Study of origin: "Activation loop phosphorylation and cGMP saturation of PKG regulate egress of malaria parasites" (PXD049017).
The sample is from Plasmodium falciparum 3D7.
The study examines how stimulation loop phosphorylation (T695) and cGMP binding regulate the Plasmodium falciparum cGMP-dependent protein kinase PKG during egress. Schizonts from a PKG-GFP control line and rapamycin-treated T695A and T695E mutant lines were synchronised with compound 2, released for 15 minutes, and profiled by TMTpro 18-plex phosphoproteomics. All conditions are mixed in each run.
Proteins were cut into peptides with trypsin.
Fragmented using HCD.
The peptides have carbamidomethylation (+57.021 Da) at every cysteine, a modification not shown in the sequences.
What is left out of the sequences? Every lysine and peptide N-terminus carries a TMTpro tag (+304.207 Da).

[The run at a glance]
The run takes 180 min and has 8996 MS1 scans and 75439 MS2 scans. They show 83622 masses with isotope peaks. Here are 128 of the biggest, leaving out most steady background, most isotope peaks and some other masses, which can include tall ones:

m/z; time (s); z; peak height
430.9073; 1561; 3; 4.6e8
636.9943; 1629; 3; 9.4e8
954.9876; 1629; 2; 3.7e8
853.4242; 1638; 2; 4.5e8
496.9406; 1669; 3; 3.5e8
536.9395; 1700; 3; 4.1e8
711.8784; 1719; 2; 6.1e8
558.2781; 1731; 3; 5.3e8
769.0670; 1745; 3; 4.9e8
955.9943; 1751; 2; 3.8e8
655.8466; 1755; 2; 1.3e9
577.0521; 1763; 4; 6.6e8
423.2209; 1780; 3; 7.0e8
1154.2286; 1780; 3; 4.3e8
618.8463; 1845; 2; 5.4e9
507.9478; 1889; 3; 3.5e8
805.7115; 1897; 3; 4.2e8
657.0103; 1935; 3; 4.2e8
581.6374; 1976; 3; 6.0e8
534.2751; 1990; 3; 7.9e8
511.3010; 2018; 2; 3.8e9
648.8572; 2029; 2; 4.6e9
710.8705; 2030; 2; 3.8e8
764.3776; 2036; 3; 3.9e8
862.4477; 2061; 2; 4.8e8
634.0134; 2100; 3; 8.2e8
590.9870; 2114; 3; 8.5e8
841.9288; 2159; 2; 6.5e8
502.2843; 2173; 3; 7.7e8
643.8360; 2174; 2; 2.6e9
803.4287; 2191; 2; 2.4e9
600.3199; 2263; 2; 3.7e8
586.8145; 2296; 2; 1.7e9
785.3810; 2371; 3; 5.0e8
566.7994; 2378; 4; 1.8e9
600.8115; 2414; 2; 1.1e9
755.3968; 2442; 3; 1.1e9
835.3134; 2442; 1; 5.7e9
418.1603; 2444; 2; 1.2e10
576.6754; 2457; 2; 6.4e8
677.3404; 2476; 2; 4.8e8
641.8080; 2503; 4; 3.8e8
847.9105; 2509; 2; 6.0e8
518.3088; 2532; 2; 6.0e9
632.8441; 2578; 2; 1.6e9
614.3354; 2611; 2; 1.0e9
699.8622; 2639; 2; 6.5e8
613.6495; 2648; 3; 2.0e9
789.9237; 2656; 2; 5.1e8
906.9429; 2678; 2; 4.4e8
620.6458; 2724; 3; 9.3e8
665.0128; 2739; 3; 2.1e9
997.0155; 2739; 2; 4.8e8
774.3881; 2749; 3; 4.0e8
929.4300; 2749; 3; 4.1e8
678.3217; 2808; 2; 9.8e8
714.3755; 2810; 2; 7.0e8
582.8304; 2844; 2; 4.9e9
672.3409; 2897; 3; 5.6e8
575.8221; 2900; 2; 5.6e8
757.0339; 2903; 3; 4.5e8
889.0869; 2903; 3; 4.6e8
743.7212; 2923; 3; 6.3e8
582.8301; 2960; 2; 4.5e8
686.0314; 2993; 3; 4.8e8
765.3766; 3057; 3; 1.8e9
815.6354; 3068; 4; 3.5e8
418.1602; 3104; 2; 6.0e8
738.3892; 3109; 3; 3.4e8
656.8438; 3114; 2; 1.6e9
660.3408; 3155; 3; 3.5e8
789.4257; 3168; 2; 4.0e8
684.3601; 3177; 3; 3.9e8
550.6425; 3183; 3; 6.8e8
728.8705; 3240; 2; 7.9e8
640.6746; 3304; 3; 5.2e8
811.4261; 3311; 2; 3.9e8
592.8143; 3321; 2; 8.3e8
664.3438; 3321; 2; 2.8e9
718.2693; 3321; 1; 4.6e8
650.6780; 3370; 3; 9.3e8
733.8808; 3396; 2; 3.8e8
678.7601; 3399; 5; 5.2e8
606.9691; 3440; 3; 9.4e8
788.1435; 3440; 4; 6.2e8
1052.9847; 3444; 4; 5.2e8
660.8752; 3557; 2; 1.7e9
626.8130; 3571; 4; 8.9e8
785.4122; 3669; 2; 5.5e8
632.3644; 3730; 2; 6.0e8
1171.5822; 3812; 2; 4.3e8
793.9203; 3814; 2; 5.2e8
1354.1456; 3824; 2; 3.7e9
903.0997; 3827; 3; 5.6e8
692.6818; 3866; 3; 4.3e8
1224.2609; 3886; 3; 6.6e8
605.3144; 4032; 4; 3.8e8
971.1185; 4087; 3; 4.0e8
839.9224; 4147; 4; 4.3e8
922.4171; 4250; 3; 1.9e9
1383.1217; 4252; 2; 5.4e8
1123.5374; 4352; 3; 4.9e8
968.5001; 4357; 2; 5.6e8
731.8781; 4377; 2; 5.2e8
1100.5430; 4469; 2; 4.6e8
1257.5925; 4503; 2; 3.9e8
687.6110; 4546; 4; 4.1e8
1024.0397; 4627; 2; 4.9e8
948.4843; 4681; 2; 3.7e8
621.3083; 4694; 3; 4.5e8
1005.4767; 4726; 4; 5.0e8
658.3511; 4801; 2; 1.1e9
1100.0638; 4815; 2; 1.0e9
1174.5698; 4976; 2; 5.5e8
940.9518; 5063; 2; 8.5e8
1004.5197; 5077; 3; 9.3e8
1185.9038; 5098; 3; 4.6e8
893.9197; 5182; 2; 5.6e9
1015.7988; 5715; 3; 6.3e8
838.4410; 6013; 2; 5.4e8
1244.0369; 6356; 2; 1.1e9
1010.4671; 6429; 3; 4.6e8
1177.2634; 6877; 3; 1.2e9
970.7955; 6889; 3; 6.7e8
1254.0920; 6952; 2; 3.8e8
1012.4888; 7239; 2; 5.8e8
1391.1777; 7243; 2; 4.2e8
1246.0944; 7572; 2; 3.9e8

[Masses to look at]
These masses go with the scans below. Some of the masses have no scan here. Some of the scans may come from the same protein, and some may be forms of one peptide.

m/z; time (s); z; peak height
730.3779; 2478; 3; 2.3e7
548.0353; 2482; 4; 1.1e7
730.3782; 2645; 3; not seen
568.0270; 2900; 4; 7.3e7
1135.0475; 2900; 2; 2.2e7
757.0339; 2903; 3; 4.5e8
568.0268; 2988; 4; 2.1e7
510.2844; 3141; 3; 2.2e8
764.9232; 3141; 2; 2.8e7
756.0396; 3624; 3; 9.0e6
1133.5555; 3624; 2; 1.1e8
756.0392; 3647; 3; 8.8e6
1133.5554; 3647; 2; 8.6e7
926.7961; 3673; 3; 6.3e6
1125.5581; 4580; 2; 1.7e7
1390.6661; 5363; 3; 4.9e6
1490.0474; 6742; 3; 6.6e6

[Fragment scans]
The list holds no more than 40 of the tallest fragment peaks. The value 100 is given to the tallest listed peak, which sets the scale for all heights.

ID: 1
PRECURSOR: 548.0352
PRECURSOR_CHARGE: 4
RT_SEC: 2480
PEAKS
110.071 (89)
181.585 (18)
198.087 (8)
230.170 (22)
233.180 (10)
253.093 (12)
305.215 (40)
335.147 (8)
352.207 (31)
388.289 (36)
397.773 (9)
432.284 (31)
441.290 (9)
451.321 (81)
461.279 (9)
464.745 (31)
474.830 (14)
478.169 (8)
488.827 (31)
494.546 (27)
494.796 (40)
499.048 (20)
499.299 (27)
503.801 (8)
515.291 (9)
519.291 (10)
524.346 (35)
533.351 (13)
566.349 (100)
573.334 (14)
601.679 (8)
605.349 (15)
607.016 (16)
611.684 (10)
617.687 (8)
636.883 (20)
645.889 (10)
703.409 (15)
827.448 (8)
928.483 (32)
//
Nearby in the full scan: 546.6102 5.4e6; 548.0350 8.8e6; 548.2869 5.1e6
Top candidate: KGS(ph)IASS(ph)SHDK (about even); else KGS(ph)IASSS(ph)HDK (less likely); else KGS(ph)IAS(ph)SSHDK (less likely)
Positional isomers that this scan does not fully resolve.
Source protein: CCAAT-box DNA binding protein subunit B (PF3D7_0618000, C6KT20)
Fragment matches for the first candidate: imm. H at 110.07, int HD at 253.09, cleaved tag at 305.22, y3^2+ at 352.21, b2^2+ at 397.77, b3-H3PO4^2+ at 432.28, y1 at 451.32, b4-H3PO4^2+ at 488.83, b5-H3PO4^2+ at 524.35, y2 at 566.35, b5^2+ at 573.33, y3 at 703.41

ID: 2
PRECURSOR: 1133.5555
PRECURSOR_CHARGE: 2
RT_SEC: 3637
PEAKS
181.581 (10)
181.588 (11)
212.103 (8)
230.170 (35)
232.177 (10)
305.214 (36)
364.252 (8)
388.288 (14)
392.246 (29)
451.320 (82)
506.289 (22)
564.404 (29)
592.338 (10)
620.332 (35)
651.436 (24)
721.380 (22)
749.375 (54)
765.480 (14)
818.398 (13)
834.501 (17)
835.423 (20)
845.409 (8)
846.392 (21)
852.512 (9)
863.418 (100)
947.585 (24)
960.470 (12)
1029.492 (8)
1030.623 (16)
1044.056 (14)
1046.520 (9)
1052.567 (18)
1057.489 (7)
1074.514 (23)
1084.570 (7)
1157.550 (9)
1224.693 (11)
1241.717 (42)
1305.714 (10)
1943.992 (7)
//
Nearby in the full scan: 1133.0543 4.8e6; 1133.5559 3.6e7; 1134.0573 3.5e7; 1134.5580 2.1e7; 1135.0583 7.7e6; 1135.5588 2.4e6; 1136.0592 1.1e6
Top candidate: SNNENPNM(ox)LS(ph)NSLK (almost certain)
Source protein: CCAAT-box DNA binding protein subunit B (PF3D7_0618000, C6KT20)
Fragment matches: int NP at 212.10, cleaved tag at 305.21, a1 at 364.25, b1 at 392.25, y1 at 451.32, b2 at 506.29, y2 at 564.40, a3 at 592.34, b3 at 620.33, y3 at 651.44, a4 at 721.38, b4 at 749.38, y4 at 765.48, y5-H3PO4 at 834.50, a5 at 835.42, b5-H2O at 845.41, b5-NH3 at 846.39, b5 at 863.42, y6-H3PO4 at 947.59, b6 at 960.47, a7 at 1046.52, b7-NH3 at 1057.49, b7 at 1074.51, precursor-H3PO4^2+ at 1084.57, b8-CH4SO at 1157.55, y9-H3PO4 at 1305.71

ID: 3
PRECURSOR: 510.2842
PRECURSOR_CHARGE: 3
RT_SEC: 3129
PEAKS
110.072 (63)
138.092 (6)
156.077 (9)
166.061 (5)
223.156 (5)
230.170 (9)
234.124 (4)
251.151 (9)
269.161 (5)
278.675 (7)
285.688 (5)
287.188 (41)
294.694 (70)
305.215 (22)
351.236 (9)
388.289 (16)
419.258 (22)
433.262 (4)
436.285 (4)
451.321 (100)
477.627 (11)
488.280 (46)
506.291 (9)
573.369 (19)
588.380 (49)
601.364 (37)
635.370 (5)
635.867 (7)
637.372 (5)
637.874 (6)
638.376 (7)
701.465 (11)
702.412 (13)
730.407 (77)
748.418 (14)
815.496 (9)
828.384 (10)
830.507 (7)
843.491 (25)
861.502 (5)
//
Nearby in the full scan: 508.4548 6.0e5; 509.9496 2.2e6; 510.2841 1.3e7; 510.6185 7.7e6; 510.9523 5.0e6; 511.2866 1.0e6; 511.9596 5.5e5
Top candidate: NS(ph)IELHK (almost certain)
Source protein: CCAAT-box DNA binding protein subunit B (PF3D7_0618000, C6KT20)
Fragment matches: imm. H at 110.07, int LH-CO at 223.16, int LH at 251.15, y2^2+ at 294.69, cleaved tag at 305.22, y3^2+ at 351.24, b1 at 419.26, y1 at 451.32, precursor-H3PO4^3+ at 477.63, b2-H3PO4 at 488.28, y2 at 588.38, b3-H3PO4 at 601.36, y3 at 701.47, b4-H3PO4 at 730.41, b4 at 828.38, y4 at 830.51, b5-H3PO4 at 843.49

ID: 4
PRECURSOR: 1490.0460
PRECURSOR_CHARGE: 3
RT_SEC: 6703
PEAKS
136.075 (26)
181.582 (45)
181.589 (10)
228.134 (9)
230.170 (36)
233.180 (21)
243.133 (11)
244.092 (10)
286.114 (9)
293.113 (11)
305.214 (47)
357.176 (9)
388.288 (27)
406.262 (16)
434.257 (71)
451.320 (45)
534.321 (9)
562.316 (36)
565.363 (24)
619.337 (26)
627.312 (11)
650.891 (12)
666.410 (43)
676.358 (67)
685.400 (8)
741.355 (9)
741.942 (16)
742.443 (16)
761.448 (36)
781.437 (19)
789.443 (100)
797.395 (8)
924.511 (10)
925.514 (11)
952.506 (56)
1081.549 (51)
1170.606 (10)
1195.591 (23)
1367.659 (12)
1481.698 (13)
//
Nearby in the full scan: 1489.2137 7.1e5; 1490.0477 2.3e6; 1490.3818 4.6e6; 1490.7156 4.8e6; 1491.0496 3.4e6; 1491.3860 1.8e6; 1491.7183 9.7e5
Top candidate: EQGGLYENGNNIEIVGEENIES(ph)DIS(ph)SKDTNK (more likely than not); else EQGGLYENGNNIEIVGEENIES(ph)DISS(ph)KDTNK (less likely)
Positional isomers that this scan does not fully resolve.
Source protein: CCAAT-box DNA binding protein subunit B (PF3D7_0618000, C6KT20)
Fragment matches for the first candidate: imm. Y at 136.08, int NI at 228.13, int IE at 243.13, int EN at 244.09, int NGN at 286.11, int YE at 293.11, cleaved tag at 305.21, int NIE at 357.18, a1 at 406.26, b1 at 434.26, y1 at 451.32, a2 at 534.32, b2 at 562.32, y2 at 565.36, b3 at 619.34, y6^2+ at 650.89, y3 at 666.41, b4 at 676.36, y7-H3PO4^2+ at 685.40, y8-H3PO4^2+ at 741.94, y8-H3PO4^2+ isotope at 742.44, a5 at 761.45, y4 at 781.44, b5 at 789.44, a6 at 924.51, a6 isotope at 925.51, b6 at 952.51, b7 at 1081.55, b8 at 1195.59

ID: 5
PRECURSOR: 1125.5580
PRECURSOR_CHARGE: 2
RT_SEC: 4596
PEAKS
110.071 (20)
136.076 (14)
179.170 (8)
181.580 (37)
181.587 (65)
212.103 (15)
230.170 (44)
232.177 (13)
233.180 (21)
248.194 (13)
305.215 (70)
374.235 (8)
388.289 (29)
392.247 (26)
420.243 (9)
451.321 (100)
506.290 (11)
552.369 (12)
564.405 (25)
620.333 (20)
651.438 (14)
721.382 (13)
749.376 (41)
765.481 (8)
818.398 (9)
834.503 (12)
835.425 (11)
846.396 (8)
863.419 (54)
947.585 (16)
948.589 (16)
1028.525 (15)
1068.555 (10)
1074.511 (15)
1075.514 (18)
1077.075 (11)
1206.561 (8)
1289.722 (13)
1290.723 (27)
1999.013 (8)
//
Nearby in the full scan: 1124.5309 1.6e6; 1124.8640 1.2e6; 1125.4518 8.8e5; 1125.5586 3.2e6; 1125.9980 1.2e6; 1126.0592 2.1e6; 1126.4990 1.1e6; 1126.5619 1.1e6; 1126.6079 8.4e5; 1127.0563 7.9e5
Against scan 2, the neutral mass is about 15.99 Da lighter. Shared peaks include scan 2's b3, b4, b5, b7, y1, y2, y3 and y4.
Top candidate: SNNENPNMLS(ph)NSLK (almost certain)
Source protein: CCAAT-box DNA binding protein subunit B (PF3D7_0618000, C6KT20)
Fragment matches: int NP at 212.10, cleaved tag at 305.22, b1 at 392.25, y1 at 451.32, b2 at 506.29, y2 at 564.41, b3 at 620.33, y3 at 651.44, a4 at 721.38, b4 at 749.38, y4 at 765.48, y5-H3PO4 at 834.50, a5 at 835.43, b5-NH3 at 846.40, b5 at 863.42, y6-H3PO4 at 947.59, y6-H3PO4 isotope at 948.59, b7 at 1074.51, b7 isotope at 1075.51, y9-H3PO4 at 1289.72

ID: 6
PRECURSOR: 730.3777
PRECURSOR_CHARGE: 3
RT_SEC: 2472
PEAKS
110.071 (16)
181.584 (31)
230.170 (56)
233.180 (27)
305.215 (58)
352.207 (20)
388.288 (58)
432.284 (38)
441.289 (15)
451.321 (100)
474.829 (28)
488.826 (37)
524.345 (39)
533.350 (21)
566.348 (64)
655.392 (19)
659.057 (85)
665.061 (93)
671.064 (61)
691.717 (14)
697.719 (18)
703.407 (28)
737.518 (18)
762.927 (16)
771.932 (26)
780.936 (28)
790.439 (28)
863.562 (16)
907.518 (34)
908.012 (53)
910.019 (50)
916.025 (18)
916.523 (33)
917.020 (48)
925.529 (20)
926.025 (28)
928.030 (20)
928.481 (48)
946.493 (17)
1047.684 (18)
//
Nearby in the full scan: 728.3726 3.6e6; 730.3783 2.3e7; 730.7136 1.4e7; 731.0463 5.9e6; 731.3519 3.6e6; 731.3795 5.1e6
Top candidate: KGS(ph)IASS(ph)SHDK (highly likely); else KGS(ph)IAS(ph)SSHDK (less likely)
Positional isomers that this scan does not fully resolve.
Source protein: CCAAT-box DNA binding protein subunit B (PF3D7_0618000, C6KT20)
Fragment matches for the first candidate: imm. H at 110.07, cleaved tag at 305.22, y3^2+ at 352.21, b3-H3PO4^2+ at 432.28, y1 at 451.32, b4-H3PO4^2+ at 488.83, b5-H3PO4^2+ at 524.35, y2 at 566.35, precursor-H3PO4^3+ at 697.72, y3 at 703.41, b1 at 737.52, y4 at 790.44, b3-H3PO4 at 863.56, y6-H3PO4 at 946.49, b5-H3PO4 at 1047.68

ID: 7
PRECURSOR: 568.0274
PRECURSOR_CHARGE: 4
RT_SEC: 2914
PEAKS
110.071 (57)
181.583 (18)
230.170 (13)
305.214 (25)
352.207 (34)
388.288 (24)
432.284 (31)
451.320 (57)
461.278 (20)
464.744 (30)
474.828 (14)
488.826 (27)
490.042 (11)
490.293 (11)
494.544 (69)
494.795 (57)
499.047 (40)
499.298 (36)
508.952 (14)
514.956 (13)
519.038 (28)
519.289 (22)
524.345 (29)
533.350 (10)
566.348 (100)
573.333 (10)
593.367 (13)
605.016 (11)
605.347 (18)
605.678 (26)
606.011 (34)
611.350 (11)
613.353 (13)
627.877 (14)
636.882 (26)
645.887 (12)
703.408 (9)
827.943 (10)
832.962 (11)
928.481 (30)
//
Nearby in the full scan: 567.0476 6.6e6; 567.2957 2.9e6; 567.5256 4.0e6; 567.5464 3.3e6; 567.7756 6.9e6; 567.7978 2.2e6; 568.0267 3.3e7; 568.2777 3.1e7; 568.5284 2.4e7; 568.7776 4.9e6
Top candidate: KGS(ph)IASS(ph)S(ph)HDK (about even); else KGS(ph)IAS(ph)S(ph)SHDK (less likely); else KGS(ph)IAS(ph)SS(ph)HDK (less likely)
Positional isomers that this scan does not fully resolve.
Source protein: CCAAT-box DNA binding protein subunit B (PF3D7_0618000, C6KT20)
Fragment matches for the first candidate: imm. H at 110.07, cleaved tag at 305.21, y3^2+ at 352.21, b3-H3PO4^2+ at 432.28, y1 at 451.32, b4-H3PO4^2+ at 488.83, b5-H3PO4^2+ at 524.35, y2 at 566.35, b5^2+ at 573.33, y3 at 703.41

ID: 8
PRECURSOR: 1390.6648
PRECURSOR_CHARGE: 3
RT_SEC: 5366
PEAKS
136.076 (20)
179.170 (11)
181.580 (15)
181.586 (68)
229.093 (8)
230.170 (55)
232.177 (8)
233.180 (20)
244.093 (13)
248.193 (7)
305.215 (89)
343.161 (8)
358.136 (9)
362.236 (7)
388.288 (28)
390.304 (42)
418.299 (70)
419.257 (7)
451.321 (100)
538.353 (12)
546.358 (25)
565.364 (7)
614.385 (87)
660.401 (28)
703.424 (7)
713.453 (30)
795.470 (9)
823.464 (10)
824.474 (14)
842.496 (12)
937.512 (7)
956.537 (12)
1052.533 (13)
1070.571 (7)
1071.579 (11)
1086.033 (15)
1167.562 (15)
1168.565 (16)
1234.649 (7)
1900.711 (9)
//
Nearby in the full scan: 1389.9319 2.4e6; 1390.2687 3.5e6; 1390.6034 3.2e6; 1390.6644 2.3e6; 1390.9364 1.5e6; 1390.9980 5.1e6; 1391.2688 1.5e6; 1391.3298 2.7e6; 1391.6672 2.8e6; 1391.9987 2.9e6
Top candidate: IQNYNDDKENEDT(ph)INDVNNYNNEVYK (highly likely); else IQNYNDDKENEDTINDVNNY(ph)NNEVYK (less likely)
Positional isomers that this scan does not fully resolve.
Source protein: CCAAT-box DNA binding protein subunit B (PF3D7_0618000, C6KT20)
Fragment matches for the first candidate: imm. Y at 136.08, int NN at 229.09, int EN at 244.09, cleaved tag at 305.22, int IND at 343.16, int NNE at 358.14, a1 at 390.30, b1 at 418.30, y1 at 451.32, b2 at 546.36, y2 at 614.39, b3 at 660.40, y3 at 713.45, a4 at 795.47, b4 at 823.46, y4 at 842.50, b5 at 937.51, y5 at 956.54, b6 at 1052.53, b7 at 1167.56, b7 isotope at 1168.57

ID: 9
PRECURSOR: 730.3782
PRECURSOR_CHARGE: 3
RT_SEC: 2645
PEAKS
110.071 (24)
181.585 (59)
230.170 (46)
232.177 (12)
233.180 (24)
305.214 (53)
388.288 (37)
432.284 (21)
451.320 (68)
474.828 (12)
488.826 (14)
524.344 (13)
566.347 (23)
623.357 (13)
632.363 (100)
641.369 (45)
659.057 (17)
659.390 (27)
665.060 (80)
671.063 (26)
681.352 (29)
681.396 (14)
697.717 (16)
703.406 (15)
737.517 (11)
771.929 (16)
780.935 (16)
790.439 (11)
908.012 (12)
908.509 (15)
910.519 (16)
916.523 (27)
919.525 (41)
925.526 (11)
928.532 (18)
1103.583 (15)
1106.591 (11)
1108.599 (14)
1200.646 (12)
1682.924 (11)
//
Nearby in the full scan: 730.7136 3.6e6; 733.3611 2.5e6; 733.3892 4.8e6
The same precursor as scan 6, but 3 min later. The peaks in common include that scan's b1, y1, y2, y3 and y4.
Top candidate: KGS(ph)IASS(ph)SHDK (more likely than not); else KGS(ph)IAS(ph)SSHDK (less likely)
Positional isomers that this scan does not fully resolve.
Source protein: CCAAT-box DNA binding protein subunit B (PF3D7_0618000, C6KT20)
Fragment matches for the first candidate: imm. H at 110.07, cleaved tag at 305.21, b3-H3PO4^2+ at 432.28, y1 at 451.32, b4-H3PO4^2+ at 488.83, b5-H3PO4^2+ at 524.34, y2 at 566.35, precursor-H3PO4^3+ at 697.72, y3 at 703.41, b1 at 737.52, y4 at 790.44

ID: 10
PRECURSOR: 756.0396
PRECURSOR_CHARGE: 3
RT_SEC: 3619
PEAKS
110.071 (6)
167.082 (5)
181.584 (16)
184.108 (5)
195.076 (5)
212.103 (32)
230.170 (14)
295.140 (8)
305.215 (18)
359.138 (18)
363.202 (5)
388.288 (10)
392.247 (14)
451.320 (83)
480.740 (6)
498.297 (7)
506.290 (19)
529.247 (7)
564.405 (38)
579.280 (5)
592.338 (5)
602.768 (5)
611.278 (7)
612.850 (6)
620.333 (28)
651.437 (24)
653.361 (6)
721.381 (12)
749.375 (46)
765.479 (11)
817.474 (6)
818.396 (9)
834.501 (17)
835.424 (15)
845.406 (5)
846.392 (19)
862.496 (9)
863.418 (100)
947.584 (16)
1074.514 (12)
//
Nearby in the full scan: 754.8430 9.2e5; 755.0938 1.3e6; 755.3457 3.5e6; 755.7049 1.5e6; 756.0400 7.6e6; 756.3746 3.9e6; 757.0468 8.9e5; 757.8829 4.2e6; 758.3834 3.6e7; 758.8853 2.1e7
The same neutral mass as scan 2, at another charge and at about the same time. Shared peaks include scan 2's b3, b4, b5, b7, y1, y2, y3 and y4.
Top candidate: SNNENPNM(ox)LS(ph)NSLK (almost certain)
Source protein: CCAAT-box DNA binding protein subunit B (PF3D7_0618000, C6KT20)
Fragment matches: int NP-CO at 184.11, int NP at 212.10, cleaved tag at 305.22, int PNM(ox) at 359.14, b1 at 392.25, y1 at 451.32, b2 at 506.29, y2 at 564.41, a3 at 592.34, b3 at 620.33, y3 at 651.44, y9-H3PO4^2+ at 653.36, a4 at 721.38, b4 at 749.38, y4 at 765.48, y5-H3PO4 at 834.50, a5 at 835.42, b5-H2O at 845.41, b5-NH3 at 846.39, b5 at 863.42, y6-H3PO4 at 947.58, b7 at 1074.51

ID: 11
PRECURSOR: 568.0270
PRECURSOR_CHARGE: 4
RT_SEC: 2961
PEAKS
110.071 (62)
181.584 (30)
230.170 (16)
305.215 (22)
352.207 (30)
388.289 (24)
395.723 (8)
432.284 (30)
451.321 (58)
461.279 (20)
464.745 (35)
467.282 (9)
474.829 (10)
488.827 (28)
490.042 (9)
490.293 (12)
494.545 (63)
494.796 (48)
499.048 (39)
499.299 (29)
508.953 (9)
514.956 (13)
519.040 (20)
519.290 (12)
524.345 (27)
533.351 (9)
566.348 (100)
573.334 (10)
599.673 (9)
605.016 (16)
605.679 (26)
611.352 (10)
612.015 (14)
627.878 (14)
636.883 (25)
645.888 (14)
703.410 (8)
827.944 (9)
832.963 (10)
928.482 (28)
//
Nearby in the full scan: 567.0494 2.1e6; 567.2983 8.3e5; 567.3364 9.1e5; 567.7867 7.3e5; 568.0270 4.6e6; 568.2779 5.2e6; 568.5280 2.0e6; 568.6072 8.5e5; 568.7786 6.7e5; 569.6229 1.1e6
Top candidate: KGS(ph)IAS(ph)S(ph)SHDK (less likely); else KGS(ph)IASS(ph)S(ph)HDK (less likely)
Positional isomers that this scan does not fully resolve.
Source protein: CCAAT-box DNA binding protein subunit B (PF3D7_0618000, C6KT20), if the peptide is right
Fragment matches for the first candidate: imm. H at 110.07, cleaved tag at 305.22, y3^2+ at 352.21, y4^2+ at 395.72, b3-H3PO4^2+ at 432.28, y1 at 451.32, b4-H3PO4^2+ at 488.83, b5-H3PO4^2+ at 524.35, y2 at 566.35, b5^2+ at 573.33, y3 at 703.41

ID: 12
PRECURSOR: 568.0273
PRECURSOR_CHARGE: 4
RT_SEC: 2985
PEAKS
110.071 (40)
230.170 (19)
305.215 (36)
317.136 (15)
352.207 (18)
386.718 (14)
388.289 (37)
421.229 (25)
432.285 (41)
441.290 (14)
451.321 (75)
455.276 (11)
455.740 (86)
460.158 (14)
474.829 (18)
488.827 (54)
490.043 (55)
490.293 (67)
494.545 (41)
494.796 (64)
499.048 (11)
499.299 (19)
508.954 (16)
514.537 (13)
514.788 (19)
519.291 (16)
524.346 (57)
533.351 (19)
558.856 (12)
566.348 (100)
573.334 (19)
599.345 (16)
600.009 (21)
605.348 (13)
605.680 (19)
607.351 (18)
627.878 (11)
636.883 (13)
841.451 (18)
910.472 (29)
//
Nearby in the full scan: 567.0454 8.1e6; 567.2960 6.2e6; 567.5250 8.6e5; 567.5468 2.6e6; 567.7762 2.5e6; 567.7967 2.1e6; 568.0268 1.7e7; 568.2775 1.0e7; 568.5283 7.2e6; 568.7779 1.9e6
Against scan 6, this peptide measures about 79.97 Da heavier. The peaks in common include that scan's y1, y2 and y3^2+.
Top candidate: KGS(ph)IASS(ph)S(ph)HDK (more likely than not); else KGS(ph)IAS(ph)SS(ph)HDK (less likely)
Positional isomers that this scan does not fully resolve.
Source protein: CCAAT-box DNA binding protein subunit B (PF3D7_0618000, C6KT20)
Fragment matches for the first candidate: imm. H at 110.07, cleaved tag at 305.22, y3^2+ at 352.21, y4-H3PO4^2+ at 386.72, b3-H3PO4^2+ at 432.29, y1 at 451.32, b4-H3PO4^2+ at 488.83, b5-H3PO4^2+ at 524.35, y2 at 566.35, b5^2+ at 573.33

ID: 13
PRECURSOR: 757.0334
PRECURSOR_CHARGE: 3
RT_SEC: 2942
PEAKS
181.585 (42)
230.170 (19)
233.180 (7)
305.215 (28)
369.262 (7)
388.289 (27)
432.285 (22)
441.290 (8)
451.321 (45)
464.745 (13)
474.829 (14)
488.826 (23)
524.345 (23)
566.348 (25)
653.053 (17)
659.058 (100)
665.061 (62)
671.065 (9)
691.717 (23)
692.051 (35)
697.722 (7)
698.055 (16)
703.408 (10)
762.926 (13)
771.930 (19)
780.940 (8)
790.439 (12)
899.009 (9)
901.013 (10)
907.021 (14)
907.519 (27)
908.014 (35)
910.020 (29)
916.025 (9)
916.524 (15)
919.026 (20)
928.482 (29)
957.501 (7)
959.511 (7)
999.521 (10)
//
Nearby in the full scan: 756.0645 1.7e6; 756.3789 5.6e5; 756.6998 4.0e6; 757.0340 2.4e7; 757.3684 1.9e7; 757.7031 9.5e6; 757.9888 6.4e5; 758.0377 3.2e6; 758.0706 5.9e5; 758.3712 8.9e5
Against scan 6, the neutral mass is about 79.97 Da heavier. Shared peaks include that scan's y1, y2, y3 and y4.
Top candidate: KGS(ph)IAS(ph)S(ph)SHDK (highly likely); else KGS(ph)IASS(ph)S(ph)HDK (less likely)
Positional isomers that this scan does not fully resolve.
Source protein: CCAAT-box DNA binding protein subunit B (PF3D7_0618000, C6KT20)
Fragment matches for the first candidate: cleaved tag at 305.22, b1^2+ at 369.26, b3-H3PO4^2+ at 432.29, y1 at 451.32, b4-H3PO4^2+ at 488.83, b5-H3PO4^2+ at 524.35, y2 at 566.35, y3 at 703.41, y4 at 790.44

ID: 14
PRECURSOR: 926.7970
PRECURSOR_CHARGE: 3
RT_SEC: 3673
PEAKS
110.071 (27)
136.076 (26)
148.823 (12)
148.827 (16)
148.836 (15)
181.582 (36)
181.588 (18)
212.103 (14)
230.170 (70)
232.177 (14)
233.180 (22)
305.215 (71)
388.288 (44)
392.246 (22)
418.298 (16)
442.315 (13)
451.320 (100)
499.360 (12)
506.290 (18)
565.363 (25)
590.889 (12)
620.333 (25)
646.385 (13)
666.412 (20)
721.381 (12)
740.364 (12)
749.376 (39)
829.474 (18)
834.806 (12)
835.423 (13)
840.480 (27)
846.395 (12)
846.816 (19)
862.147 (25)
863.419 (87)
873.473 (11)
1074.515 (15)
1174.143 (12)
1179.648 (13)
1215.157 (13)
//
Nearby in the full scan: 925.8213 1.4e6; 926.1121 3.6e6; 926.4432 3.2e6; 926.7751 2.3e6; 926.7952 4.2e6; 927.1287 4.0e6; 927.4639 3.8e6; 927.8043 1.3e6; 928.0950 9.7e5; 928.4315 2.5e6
Relative to scan 10, the neutral mass is about 512.27 Da heavier. The peaks in common include that scan's b1, b2, b3, b4, b5, b7 and y1.
Top candidate: SNNENPNM(ox)LS(ph)NS(ph)LKK (almost certain)
Source protein: CCAAT-box DNA binding protein subunit B (PF3D7_0618000, C6KT20)
Fragment matches: cleaved tag at 305.22, b1 at 392.25, y2^2+ at 442.32, y1 at 451.32, b2 at 506.29, b3 at 620.33, a4 at 721.38, b4 at 749.38, a5 at 835.42, b5-NH3 at 846.40, b5 at 863.42, b7 at 1074.52

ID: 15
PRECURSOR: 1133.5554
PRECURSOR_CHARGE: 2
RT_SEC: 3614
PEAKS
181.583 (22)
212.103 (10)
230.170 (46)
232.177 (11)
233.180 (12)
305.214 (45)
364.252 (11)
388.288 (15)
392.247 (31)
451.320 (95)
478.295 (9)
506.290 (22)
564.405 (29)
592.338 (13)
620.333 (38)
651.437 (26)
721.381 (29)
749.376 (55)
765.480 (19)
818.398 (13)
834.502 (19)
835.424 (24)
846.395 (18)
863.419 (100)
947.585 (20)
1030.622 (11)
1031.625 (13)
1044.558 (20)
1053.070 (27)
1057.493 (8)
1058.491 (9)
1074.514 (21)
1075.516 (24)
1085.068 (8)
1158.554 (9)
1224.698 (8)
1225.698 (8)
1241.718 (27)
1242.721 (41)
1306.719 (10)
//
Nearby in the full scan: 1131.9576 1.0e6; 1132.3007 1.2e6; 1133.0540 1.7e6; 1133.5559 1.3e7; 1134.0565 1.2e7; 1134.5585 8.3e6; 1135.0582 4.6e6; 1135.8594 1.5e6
The same precursor as scan 2 and at about the same time. The peaks in common include that scan's b3, b4, b5, b7, y1, y2, y3 and y4.
Top candidate: SNNENPNM(ox)LS(ph)NSLK (almost certain)
Source protein: CCAAT-box DNA binding protein subunit B (PF3D7_0618000, C6KT20)
Fragment matches: int NP at 212.10, cleaved tag at 305.21, a1 at 364.25, b1 at 392.25, y1 at 451.32, a2 at 478.30, b2 at 506.29, y2 at 564.41, a3 at 592.34, b3 at 620.33, y3 at 651.44, a4 at 721.38, b4 at 749.38, y4 at 765.48, y5-H3PO4 at 834.50, a5 at 835.42, b5-NH3 at 846.40, b5 at 863.42, y6-H3PO4 at 947.59, b7-NH3 at 1057.49, b7-NH3 isotope at 1058.49, b7 at 1074.51, b7 isotope at 1075.52

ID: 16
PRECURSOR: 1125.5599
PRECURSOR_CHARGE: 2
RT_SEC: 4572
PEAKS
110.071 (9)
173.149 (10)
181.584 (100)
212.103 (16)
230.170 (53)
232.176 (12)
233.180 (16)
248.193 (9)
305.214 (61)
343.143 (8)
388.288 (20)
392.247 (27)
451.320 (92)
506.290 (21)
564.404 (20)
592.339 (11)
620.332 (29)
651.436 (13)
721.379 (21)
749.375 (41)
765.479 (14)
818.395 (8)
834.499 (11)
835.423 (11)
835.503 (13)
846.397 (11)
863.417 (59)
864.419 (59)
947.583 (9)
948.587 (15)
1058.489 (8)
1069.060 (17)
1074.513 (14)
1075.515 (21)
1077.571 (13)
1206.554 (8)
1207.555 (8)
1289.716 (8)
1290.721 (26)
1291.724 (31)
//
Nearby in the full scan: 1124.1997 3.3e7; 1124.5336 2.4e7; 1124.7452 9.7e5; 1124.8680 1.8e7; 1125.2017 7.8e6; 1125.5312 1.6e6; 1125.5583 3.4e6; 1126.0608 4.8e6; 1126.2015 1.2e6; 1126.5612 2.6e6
The same precursor as scan 5 and at about the same time. Recurring here: that scan's b3, b4, b5, b7, y1, y2, y3 and y4.
Top candidate: SNNENPNMLS(ph)NSLK (almost certain)
Source protein: CCAAT-box DNA binding protein subunit B (PF3D7_0618000, C6KT20)
Fragment matches: int NP at 212.10, cleaved tag at 305.21, int PNM at 343.14, b1 at 392.25, y1 at 451.32, b2 at 506.29, y2 at 564.40, a3 at 592.34, b3 at 620.33, y3 at 651.44, a4 at 721.38, b4 at 749.38, y4 at 765.48, y5-H3PO4 at 834.50, a5 at 835.42, b5-NH3 at 846.40, b5 at 863.42, b5 isotope at 864.42, y6-H3PO4 at 947.58, b7 at 1074.51, y9-H3PO4 at 1289.72

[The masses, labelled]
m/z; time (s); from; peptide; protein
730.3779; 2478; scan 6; KGS(ph)IASS(ph)SHDK (site uncertain); CCAAT-box DNA binding protein subunit B (C6KT20)
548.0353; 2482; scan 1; KGS(ph)IASS(ph)SHDK (site uncertain); CCAAT-box DNA binding protein subunit B (C6KT20)
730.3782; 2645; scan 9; KGS(ph)IASS(ph)SHDK (site uncertain); CCAAT-box DNA binding protein subunit B (C6KT20)
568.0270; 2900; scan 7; KGS(ph)IASS(ph)S(ph)HDK (site uncertain); CCAAT-box DNA binding protein subunit B (C6KT20)
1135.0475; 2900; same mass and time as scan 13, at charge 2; KGS(ph)IAS(ph)S(ph)SHDK (site uncertain); CCAAT-box DNA binding protein subunit B (C6KT20)
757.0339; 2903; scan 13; KGS(ph)IAS(ph)S(ph)SHDK (site uncertain); CCAAT-box DNA binding protein subunit B (C6KT20)
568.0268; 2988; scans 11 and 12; KGS(ph)IASS(ph)S(ph)HDK (site uncertain); CCAAT-box DNA binding protein subunit B (C6KT20)
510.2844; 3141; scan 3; NS(ph)IELHK; CCAAT-box DNA binding protein subunit B (C6KT20)
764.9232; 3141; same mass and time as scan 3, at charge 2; NS(ph)IELHK; CCAAT-box DNA binding protein subunit B (C6KT20)
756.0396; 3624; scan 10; SNNENPNM(ox)LS(ph)NSLK; CCAAT-box DNA binding protein subunit B (C6KT20)
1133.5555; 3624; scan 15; SNNENPNM(ox)LS(ph)NSLK; CCAAT-box DNA binding protein subunit B (C6KT20)
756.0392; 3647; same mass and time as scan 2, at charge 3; SNNENPNM(ox)LS(ph)NSLK; CCAAT-box DNA binding protein subunit B (C6KT20)
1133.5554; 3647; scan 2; SNNENPNM(ox)LS(ph)NSLK; CCAAT-box DNA binding protein subunit B (C6KT20)
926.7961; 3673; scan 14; SNNENPNM(ox)LS(ph)NS(ph)LKK; CCAAT-box DNA binding protein subunit B (C6KT20)
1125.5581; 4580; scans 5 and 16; SNNENPNMLS(ph)NSLK; CCAAT-box DNA binding protein subunit B (C6KT20)
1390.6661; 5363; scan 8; IQNYNDDKENEDT(ph)INDVNNYNNEVYK (site uncertain); CCAAT-box DNA binding protein subunit B (C6KT20)
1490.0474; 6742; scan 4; EQGGLYENGNNIEIVGEENIES(ph)DIS(ph)SKDTNK (site uncertain); CCAAT-box DNA binding protein subunit B (C6KT20)

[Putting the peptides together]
- Scans 1, 2, 3, 4, 5, 6, 7, 8, 9, 10, 12, 13, 14, 15 and 16: 6 peptides of CCAAT-box DNA binding protein subunit B (PF3D7_0618000, C6KT20). These scans cover residues 90-135, 138-163, 253-259 and 293-303 of its 795 residues. Scan 11 may belong here too.